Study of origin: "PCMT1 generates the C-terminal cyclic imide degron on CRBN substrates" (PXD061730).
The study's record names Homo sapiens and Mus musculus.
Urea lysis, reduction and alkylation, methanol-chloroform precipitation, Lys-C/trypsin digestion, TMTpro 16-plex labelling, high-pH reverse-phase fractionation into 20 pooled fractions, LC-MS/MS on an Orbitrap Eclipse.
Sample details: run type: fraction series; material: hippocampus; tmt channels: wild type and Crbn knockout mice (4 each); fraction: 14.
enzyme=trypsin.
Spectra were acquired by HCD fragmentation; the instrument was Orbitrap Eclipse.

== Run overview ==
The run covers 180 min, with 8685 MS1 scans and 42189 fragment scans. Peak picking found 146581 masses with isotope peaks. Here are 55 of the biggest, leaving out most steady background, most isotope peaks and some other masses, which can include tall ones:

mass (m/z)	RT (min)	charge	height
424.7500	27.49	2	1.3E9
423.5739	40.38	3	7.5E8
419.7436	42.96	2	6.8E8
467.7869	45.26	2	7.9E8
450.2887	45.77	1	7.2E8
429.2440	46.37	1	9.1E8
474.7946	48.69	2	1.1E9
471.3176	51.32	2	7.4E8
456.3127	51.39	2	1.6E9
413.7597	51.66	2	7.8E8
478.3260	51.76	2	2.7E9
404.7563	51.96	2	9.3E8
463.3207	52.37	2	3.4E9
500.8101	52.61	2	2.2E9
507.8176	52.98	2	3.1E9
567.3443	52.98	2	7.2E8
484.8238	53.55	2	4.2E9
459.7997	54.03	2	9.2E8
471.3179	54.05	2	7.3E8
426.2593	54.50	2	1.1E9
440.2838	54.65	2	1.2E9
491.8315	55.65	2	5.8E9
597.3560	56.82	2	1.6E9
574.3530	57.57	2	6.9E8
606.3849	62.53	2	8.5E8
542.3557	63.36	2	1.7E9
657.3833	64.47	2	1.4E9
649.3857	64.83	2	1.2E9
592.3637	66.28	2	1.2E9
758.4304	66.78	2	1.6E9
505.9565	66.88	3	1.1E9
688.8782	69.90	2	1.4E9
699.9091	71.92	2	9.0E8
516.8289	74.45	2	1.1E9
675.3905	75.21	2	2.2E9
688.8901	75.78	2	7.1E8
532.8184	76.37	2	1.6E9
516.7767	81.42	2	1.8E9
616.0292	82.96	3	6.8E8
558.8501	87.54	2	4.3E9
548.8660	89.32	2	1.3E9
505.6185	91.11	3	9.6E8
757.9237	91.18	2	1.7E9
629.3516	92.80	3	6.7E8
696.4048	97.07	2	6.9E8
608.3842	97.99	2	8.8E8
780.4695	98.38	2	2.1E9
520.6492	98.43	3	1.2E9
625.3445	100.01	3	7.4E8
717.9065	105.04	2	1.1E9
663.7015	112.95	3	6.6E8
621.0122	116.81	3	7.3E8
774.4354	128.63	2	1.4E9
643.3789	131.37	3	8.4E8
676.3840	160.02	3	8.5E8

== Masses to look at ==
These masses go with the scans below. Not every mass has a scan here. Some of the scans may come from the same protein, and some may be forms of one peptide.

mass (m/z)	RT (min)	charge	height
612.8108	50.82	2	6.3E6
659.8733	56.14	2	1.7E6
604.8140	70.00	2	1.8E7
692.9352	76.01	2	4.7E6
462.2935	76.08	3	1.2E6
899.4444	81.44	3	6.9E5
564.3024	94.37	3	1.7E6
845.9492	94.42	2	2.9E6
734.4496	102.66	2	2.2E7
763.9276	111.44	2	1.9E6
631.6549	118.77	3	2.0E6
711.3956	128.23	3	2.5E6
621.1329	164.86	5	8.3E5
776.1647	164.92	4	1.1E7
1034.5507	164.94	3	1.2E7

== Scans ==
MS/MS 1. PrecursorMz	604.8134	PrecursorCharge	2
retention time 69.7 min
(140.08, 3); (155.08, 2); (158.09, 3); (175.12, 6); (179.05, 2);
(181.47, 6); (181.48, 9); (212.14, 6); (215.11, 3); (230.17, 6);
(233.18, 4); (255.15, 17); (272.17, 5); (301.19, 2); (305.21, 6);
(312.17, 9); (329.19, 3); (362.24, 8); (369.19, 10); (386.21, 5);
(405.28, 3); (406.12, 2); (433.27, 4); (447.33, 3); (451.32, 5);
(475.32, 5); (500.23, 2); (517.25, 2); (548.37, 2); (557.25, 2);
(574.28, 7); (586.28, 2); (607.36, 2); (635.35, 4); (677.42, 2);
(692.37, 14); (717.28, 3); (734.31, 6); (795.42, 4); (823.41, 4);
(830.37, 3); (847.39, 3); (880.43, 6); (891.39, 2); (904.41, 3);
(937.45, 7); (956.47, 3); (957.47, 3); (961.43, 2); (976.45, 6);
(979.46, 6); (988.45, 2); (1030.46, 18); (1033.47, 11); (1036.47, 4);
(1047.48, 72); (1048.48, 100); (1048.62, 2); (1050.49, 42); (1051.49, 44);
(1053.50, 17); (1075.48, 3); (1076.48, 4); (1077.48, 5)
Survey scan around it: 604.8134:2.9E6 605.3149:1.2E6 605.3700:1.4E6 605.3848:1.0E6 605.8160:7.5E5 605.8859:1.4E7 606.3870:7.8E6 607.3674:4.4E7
What each peak is: 175.12 y1, 272.17 y2, 329.19 y3, 386.21 y4, 517.25 y5, 574.28 y6, 734.31 y7, 847.39 y8, 362.24 b1, 475.32 b2, 635.35 b3, 692.37 b4, 823.41 b5, 880.43 b6, 937.45 b7, 158.09 y1-NH3, 255.15 y2-NH3, 312.17 y3-NH3, 369.19 y4-NH3, 500.23 y5-NH3, 557.25 y6-NH3, 717.28 y7-NH3, 830.37 y8-NH3, 447.33 a2, 607.36 a3, 795.42 a5, 406.12 internal C(+57.02)GMG, 305.21 whole tag
First choice: (+304.21)-GLC(+57.02)GMGGPR
ID confidence: very strong, 99%
From: Putative hydrolase DDAH2 (Ddah2, Q99LD8)

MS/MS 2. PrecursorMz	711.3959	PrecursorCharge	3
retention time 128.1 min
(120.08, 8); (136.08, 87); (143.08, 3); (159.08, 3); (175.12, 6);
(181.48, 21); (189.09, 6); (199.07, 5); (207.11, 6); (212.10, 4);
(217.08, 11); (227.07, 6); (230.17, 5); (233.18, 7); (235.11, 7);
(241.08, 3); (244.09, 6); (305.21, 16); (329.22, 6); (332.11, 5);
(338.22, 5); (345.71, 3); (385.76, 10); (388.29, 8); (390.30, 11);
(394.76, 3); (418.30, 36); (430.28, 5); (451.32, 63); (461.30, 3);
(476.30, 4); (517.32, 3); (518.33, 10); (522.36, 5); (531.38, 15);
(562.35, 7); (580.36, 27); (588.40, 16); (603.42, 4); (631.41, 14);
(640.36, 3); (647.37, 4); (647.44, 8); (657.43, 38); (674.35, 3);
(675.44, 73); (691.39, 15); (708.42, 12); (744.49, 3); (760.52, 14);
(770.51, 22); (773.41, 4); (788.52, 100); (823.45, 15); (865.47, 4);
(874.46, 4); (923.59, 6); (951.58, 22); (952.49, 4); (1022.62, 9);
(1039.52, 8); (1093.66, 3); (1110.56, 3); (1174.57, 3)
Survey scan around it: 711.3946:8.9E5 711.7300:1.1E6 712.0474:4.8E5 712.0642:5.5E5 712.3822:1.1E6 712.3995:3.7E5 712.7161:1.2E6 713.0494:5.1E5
What each peak is: 451.32 y1, 580.36 y2, 708.42 y3, 823.45 y4, 952.49 y5, 1039.52 y6, 1110.56 y7, 418.30 b1, 531.38 b2, 588.40 b3, 675.44 b4, 788.52 b5, 951.58 b6, 1022.62 b7, 1093.66 b8, 562.35 y2-H2O, 691.39 y3-NH3, 345.71 y3-H2O²⁺, 657.43 b4-H2O, 770.51 b5-H2O, 390.30 a1, 647.44 a4, 760.52 a5, 923.59 a6, 143.08 internal AA, 159.08 internal AS, 189.09 internal SE-CO, 199.07 internal SE-H2O, 207.11 internal YA-CO, 217.08 internal SE, 235.11 internal YA, 244.09 internal DQ, 332.11 internal SED, 136.08 Y immonium, 305.21 whole tag
First choice: (+304.21)-ILGSLYAASEDQEK(+304.21)
ID confidence: very strong, 99%
From: RNA polymerase-associated protein CTR9 homolog (Ctr9, Q62018)
Looks chimeric with: (+304.21)-GVGIISEGNETVEDIAAR [z=3] - 175.12 y1, 430.28 y4, 461.30 b2, 518.33 b3, 631.41 b4, 674.35 y6, 744.49 b5, 773.41 y7, 874.46 y8, 1174.57 y11

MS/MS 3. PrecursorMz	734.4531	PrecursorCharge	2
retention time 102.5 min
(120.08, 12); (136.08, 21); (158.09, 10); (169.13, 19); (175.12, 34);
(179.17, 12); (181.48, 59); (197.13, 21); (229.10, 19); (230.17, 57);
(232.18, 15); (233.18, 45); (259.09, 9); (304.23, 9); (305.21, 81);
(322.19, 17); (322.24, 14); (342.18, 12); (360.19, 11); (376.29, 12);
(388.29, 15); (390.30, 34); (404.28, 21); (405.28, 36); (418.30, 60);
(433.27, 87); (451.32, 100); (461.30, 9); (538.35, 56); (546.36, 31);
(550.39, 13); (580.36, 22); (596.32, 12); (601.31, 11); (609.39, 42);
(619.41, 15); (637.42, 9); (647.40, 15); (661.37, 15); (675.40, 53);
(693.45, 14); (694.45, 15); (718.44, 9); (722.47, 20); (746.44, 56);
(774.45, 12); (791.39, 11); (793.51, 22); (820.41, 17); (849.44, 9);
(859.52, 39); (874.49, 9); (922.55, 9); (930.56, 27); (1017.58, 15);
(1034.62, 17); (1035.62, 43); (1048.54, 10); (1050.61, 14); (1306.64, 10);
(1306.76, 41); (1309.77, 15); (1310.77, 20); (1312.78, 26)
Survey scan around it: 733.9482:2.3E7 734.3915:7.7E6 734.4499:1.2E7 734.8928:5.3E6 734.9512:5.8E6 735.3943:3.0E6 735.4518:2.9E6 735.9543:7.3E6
What each peak is: 451.32 y1, 538.35 y2, 609.39 y3, 722.47 y4, 793.51 y5, 922.55 y6, 1050.61 y7, 418.30 b1, 546.36 b2, 675.40 b3, 746.44 b4, 859.52 b5, 930.56 b6, 1017.58 b7, 390.30 a1, 647.40 a3, 718.44 a4, 305.21 whole tag
First choice: (+304.21)-LQEALASK(+304.21)
ID confidence: very strong, 99%
From: Golgin subfamily A member 3 (Golga3, P55937)
Looks chimeric with: (+304.21)-QPMILEK(+304.21) [z=2] - 580.36 y2, 661.37 b3, 693.45 y3, 774.45 b4, 1034.62 y6

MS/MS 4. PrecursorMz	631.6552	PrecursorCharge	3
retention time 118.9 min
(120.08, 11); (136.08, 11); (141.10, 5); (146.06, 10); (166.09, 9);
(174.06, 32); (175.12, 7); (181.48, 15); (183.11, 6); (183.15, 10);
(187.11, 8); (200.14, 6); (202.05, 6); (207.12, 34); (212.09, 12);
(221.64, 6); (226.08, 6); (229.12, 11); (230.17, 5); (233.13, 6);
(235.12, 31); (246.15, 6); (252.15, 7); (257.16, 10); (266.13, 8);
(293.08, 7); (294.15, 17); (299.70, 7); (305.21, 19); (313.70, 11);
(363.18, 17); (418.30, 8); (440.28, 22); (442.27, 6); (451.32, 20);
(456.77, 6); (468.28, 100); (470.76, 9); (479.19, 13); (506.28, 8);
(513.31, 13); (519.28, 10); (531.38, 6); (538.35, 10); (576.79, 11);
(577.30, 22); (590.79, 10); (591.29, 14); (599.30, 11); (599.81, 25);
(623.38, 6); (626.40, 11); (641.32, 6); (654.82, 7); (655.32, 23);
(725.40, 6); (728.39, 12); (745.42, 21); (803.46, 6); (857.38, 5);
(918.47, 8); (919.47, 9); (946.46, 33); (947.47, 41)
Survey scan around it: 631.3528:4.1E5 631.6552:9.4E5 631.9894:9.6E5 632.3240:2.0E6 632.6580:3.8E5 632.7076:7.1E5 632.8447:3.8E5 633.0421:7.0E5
What each peak is: 246.15 y2, 468.28 b1, 728.39 b3, 946.46 b4, 590.79 b6²⁺, 654.82 b7²⁺, 229.12 y2-NH3, 440.28 a1, 918.47 a4, 363.18 internal PHQ, 479.19 internal PYW(+31.99), 136.08 Y immonium, 305.21 whole tag, 591.29 b6²⁺ isotope, 919.47 a4 isotope
First choice: (+304.21)-YPYW(+31.99)PHQPIENL
ID confidence: strong, 90%
From: ATP synthase peripheral stalk subunit d, mitochondrial (Atp5pd, Q9DCX2)

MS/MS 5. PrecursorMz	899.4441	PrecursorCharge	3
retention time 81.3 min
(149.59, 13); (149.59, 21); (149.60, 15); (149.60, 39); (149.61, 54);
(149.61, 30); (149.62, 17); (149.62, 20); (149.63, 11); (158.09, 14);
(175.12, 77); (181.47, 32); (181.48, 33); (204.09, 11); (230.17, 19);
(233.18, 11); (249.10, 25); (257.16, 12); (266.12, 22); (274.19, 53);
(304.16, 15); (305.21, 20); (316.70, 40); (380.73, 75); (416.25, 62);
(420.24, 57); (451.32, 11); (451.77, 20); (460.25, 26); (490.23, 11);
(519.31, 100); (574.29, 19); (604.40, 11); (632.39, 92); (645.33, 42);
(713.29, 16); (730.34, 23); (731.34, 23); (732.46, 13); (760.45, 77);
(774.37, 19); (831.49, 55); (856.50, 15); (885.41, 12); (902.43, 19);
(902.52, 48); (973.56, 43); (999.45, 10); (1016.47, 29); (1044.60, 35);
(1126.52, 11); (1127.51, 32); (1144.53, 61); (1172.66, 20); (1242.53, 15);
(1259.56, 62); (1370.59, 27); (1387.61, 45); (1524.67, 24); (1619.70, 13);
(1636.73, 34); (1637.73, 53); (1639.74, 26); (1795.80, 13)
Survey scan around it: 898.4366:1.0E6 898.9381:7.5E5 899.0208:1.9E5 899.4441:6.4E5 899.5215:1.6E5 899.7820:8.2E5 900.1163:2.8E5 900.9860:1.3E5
What each peak is: 175.12 y1, 274.19 y2, 460.25 y4, 574.29 y5, 645.33 y6, 774.37 y7, 902.43 y8, 1016.47 y9, 1144.53 y10, 1259.56 y11, 1387.61 y12, 1524.67 y13, 420.24 b1, 519.31 b2, 632.39 b3, 760.45 b4, 831.49 b5, 902.52 b6, 973.56 b7, 1044.60 b8, 1172.66 b9, 158.09 y1-NH3, 257.16 y2-NH3, 885.41 y8-NH3, 999.45 y9-NH3, 1126.52 y10-H2O, 1127.51 y10-NH3, 1242.53 y11-NH3, 1370.59 y12-NH3, 604.40 a3, 732.46 a4, 266.12 internal QH, 305.21 whole tag
First choice: (+304.21)-DVLQAAAAQHQDQNQEANGEVR
ID confidence: very strong, 99%
From: Golgin subfamily A member 3 (Golga3, P55937)

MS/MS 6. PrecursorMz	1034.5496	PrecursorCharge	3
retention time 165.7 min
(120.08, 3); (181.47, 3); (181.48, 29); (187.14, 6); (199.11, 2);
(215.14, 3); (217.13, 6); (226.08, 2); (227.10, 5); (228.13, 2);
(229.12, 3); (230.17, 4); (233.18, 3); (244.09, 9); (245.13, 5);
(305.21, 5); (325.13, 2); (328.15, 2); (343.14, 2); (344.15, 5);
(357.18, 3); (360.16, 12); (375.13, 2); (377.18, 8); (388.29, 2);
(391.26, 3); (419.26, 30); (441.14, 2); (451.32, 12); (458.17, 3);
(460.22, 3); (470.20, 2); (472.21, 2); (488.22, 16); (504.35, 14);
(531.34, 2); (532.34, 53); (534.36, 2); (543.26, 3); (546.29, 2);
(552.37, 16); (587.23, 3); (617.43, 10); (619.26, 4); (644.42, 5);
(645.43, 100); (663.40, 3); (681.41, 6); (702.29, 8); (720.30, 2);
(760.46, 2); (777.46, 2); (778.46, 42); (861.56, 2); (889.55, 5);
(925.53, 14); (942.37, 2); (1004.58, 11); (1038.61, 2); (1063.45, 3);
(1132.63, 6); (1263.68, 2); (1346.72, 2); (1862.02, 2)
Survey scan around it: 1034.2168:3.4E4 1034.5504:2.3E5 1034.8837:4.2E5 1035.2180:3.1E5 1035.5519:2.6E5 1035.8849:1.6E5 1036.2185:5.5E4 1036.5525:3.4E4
What each peak is: 451.32 y1, 552.37 y2, 681.41 y3, 778.46 y4, 925.53 y5, 1038.61 y6, 419.26 b1, 532.34 b2, 645.43 b3, 889.55 b5, 1004.58 b6, 1132.63 b7, 1263.68 b8, 534.36 y2-H2O, 663.40 y3-H2O, 760.46 y4-H2O, 1346.72 b9-H2O, 391.26 a1, 504.35 a2, 617.43 a3, 861.56 a5, 187.14 internal TI-CO, 199.11 internal PE-CO, 215.14 internal TI, 217.13 internal PF-CO, 227.10 internal PE, 228.13 internal LN, 229.12 internal ID, 244.09 internal DQ, 245.13 internal PF, 328.15 internal PET, 344.15 internal IDD, 357.18 internal LNE, 360.16 internal PFD, 375.13 internal DQM, 472.21 internal DLNE, 488.22 internal PFDQ, 619.26 internal PFDQM, 720.30 internal PFDQMT, 120.08 F immonium, 305.21 whole tag
First choice: (+304.21)-NIIPFDQMTIDDLNEIFPETK(+304.21)
ID confidence: very strong, 99%
From: ATP synthase peripheral stalk subunit d, mitochondrial (Atp5pd, Q9DCX2)

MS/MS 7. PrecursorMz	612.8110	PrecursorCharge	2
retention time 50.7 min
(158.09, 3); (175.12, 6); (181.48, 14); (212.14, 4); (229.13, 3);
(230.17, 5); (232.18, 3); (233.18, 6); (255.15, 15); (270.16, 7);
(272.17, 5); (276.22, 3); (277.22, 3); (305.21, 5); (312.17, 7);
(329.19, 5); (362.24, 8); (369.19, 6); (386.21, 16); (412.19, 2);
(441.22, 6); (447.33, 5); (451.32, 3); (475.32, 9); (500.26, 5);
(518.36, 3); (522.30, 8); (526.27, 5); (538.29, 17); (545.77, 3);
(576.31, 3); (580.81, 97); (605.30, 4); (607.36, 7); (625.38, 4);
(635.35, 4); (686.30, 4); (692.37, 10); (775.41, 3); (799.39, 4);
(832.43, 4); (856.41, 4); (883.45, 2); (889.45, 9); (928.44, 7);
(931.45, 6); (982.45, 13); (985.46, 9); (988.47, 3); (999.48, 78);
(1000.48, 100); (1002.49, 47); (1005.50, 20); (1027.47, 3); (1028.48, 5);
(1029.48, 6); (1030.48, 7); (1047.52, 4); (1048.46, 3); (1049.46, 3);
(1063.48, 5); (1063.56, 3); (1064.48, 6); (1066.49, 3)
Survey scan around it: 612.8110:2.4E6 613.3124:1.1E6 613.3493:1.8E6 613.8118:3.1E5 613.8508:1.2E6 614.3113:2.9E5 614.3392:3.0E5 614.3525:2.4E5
Relative to scan 1, this peptide measures about 16.00 Da heavier. Recurring here: scan 1's b1, b2, b3, b4, y1, y2, y3 and y4.
What each peak is: 175.12 y1, 272.17 y2, 329.19 y3, 386.21 y4, 362.24 b1, 475.32 b2, 635.35 b3, 692.37 b4, 158.09 y1-NH3, 255.15 y2-NH3, 312.17 y3-NH3, 369.19 y4-NH3, 526.27 y6-CH4SO, 686.30 y7-CH4SO, 799.39 y8-CH4SO, 775.41 b5-CH4SO, 832.43 b6-CH4SO, 889.45 b7-CH4SO, 447.33 a2, 607.36 a3, 580.81 p-CH4SO²⁺, 305.21 whole tag
First choice: (+304.21)-GLC(+57.02)GM(+15.99)GGPR
ID confidence: very strong, 99%
From: Putative hydrolase DDAH2 (Ddah2, Q99LD8)

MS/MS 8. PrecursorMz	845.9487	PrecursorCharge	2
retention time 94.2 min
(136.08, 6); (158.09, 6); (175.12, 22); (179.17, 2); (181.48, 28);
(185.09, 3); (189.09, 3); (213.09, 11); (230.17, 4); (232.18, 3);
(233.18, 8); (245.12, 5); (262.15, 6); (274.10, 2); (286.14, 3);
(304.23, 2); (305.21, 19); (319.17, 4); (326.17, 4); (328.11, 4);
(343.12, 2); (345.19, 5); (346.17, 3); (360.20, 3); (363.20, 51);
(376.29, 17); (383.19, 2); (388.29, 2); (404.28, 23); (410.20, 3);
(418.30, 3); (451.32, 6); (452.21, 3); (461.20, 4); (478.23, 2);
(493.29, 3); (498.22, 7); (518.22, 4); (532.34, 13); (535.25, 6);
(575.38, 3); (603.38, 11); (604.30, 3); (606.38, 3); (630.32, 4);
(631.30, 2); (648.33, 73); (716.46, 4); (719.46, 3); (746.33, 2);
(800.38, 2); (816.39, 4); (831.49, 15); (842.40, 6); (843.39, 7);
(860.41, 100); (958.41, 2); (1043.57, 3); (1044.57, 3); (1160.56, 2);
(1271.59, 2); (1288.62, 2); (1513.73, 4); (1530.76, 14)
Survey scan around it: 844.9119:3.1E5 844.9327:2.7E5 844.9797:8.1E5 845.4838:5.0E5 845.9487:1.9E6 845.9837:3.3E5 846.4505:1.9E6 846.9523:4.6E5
What each peak is: 175.12 y1, 262.15 y2, 363.20 y3, 478.23 y4, 535.25 y5, 648.33 y6, 860.41 y8, 404.28 b1, 532.34 b2, 603.38 b3, 716.46 b4, 831.49 b5, 1043.57 b7, 158.09 y1-NH3, 245.12 y2-NH3, 345.19 y3-H2O, 346.17 y3-NH3, 461.20 y4-NH3, 518.22 y5-NH3, 630.32 y6-H2O, 631.30 y6-NH3, 746.33 y7-NH3, 842.40 y8-H2O, 843.39 y8-NH3, 958.41 y9-NH3, 376.29 a1, 575.38 a3, 185.09 internal DP-CO, 189.09 internal TS, 213.09 internal DP, 274.10 internal GDT, 286.14 internal DIG, 326.17 internal LDP, 328.11 internal DPD, 383.19 internal PDIG, 498.22 internal PDIGD, 305.21 whole tag, 1044.57 b7 isotope
First choice: (+304.21)-VQALDPDIGDTSR
ID confidence: very strong, 99%
From: Protocadherin Fat 2 (Fat2, Q5F226)

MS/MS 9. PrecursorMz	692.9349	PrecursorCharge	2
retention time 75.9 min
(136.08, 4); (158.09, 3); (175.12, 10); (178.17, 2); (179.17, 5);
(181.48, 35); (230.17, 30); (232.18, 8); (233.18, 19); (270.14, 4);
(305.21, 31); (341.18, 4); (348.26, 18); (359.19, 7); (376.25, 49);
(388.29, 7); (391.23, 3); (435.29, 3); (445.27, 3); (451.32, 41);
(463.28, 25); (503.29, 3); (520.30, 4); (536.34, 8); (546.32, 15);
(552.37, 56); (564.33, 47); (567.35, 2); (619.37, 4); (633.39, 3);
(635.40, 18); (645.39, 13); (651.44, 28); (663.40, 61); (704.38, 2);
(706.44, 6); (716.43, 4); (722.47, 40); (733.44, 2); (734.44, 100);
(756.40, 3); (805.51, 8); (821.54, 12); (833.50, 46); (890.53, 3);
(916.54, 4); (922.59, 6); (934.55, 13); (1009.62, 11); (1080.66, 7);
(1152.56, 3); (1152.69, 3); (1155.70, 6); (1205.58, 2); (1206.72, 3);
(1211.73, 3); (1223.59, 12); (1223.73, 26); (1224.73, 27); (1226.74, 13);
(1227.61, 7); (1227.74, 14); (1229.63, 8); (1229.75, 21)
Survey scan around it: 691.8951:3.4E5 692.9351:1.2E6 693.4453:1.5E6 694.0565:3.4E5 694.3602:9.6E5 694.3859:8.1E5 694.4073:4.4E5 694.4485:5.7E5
What each peak is: 451.32 y1, 552.37 y2, 651.44 y3, 722.47 y4, 821.54 y5, 922.59 y6, 1009.62 y7, 376.25 b1, 463.28 b2, 564.33 b3, 663.40 b4, 734.44 b5, 833.50 b6, 934.55 b7, 445.27 b2-H2O, 546.32 b3-H2O, 645.39 b4-H2O, 716.43 b5-H2O, 916.54 b7-H2O, 348.26 a1, 435.29 a2, 536.34 a3, 635.40 a4, 706.44 a5, 805.51 a6, 359.19 internal STVA, 305.21 whole tag
First choice: (+304.21)-ASTVAVTK(+304.21)
ID confidence: very strong, 99%
From: Golgin subfamily A member 3 (Golga3, P55937)

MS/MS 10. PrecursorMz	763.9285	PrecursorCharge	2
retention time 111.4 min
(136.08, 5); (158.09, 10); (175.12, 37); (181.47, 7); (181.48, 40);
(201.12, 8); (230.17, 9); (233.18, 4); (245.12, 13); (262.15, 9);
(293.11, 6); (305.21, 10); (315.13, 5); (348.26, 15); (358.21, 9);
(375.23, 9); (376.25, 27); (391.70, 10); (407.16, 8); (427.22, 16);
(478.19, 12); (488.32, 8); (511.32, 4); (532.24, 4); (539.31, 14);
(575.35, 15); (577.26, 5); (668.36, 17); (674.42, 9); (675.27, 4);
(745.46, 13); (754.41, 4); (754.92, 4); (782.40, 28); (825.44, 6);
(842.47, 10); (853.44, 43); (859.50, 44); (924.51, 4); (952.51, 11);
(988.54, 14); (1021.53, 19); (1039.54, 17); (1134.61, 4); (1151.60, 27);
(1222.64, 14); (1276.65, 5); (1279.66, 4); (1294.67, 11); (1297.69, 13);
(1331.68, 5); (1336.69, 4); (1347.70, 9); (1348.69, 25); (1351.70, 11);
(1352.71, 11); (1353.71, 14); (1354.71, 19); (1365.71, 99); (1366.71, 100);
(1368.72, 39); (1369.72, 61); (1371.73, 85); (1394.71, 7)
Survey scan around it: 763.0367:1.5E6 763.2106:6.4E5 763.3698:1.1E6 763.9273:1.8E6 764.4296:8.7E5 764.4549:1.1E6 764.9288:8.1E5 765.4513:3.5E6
What each peak is: 175.12 y1, 262.15 y2, 375.23 y3, 488.32 y4, 575.35 y5, 674.42 y6, 745.46 y7, 859.50 y8, 988.54 y9, 1151.60 y10, 376.25 b1, 539.31 b2, 668.36 b3, 782.40 b4, 853.44 b5, 952.51 b6, 1039.54 b7, 158.09 y1-NH3, 245.12 y2-NH3, 358.21 y3-NH3, 842.47 y8-NH3, 1021.53 b7-H2O, 1134.61 b8-H2O, 348.26 a1, 511.32 a2, 754.41 a4, 825.44 a5, 924.51 a6, 754.92 p-H2O²⁺, 315.13 internal ENA, 407.16 internal YEN, 478.19 internal YENA, 136.08 Y immonium, 305.21 whole tag
First choice: (+304.21)-AYENAVSILSR
ID confidence: very strong, 99%
From: Golgin subfamily A member 3 (Golga3, P55937)

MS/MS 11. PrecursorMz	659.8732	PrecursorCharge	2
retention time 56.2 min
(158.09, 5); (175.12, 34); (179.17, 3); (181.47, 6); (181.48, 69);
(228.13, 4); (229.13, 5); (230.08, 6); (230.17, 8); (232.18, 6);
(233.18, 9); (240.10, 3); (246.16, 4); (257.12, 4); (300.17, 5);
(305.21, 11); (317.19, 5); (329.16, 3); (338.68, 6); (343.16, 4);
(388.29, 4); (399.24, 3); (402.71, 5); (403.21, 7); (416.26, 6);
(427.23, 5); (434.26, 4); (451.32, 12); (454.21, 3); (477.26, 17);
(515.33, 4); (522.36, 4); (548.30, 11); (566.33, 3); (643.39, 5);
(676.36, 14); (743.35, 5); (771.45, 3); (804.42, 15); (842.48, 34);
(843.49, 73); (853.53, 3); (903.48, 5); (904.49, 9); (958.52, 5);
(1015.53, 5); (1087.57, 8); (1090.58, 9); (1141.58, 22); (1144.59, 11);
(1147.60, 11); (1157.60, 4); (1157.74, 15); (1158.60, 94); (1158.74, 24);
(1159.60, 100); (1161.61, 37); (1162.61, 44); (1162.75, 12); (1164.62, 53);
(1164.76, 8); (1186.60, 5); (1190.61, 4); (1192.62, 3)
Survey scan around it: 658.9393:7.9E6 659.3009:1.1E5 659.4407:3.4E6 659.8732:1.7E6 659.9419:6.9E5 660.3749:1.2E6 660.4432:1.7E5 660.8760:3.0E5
What each peak is: 175.12 y1, 246.16 y2, 317.19 y3, 416.26 y4, 515.33 y5, 643.39 y6, 771.45 y7, 842.48 y8, 477.26 b2, 548.30 b3, 676.36 b4, 804.42 b5, 903.48 b6, 158.09 y1-NH3, 229.13 y2-NH3, 300.17 y3-NH3, 399.24 y4-NH3, 305.21 whole tag
First choice: (+304.21)-GDAQQVVAAR
ID confidence: very strong, 99%
From: Kinase (Itpkb, B2RXC2)

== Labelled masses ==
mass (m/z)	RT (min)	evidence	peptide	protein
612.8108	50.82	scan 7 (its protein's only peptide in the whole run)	(+304.21)-GLC(+57.02)GM(+15.99)GGPR	Ddah2 (rests on one peptide)
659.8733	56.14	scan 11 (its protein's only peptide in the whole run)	(+304.21)-GDAQQVVAAR	Itpkb (rests on one peptide)
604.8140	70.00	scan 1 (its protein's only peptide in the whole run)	(+304.21)-GLC(+57.02)GMGGPR	Ddah2 (rests on one peptide)
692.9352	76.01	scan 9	(+304.21)-ASTVAVTK(+304.21)	Golga3
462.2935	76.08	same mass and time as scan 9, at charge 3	(+304.21)-ASTVAVTK(+304.21)	Golga3
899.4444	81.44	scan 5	(+304.21)-DVLQAAAAQHQDQNQEANGEVR	Golga3
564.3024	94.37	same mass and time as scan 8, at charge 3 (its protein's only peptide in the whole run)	(+304.21)-VQALDPDIGDTSR	Fat2 (rests on one peptide)
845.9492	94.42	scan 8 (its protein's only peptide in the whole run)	(+304.21)-VQALDPDIGDTSR	Fat2 (rests on one peptide)
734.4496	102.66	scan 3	(+304.21)-LQEALASK(+304.21)	Golga3
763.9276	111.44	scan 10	(+304.21)-AYENAVSILSR	Golga3
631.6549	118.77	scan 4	(+304.21)-YPYW(+31.99)PHQPIENL	Atp5pd
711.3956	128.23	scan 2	(+304.21)-ILGSLYAASEDQEK(+304.21)	Ctr9
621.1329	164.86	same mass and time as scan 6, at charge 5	(+304.21)-NIIPFDQMTIDDLNEIFPETK(+304.21)	Atp5pd
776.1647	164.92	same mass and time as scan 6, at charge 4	(+304.21)-NIIPFDQMTIDDLNEIFPETK(+304.21)	Atp5pd
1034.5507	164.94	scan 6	(+304.21)-NIIPFDQMTIDDLNEIFPETK(+304.21)	Atp5pd

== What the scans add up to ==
- Scans 3, 5, 9 and 10: 4 peptides of Golgin subfamily A member 3 (Golga3, P55937). These scans cover residues 201-208, 359-380, 994-1004 and 1006-1013 of its 1487 residues.
- Scans 4 and 6: 2 peptides of ATP synthase peripheral stalk subunit d, mitochondrial (Atp5pd, Q9DCX2). These scans cover residues 124-144 and 150-161 of its 161 residues.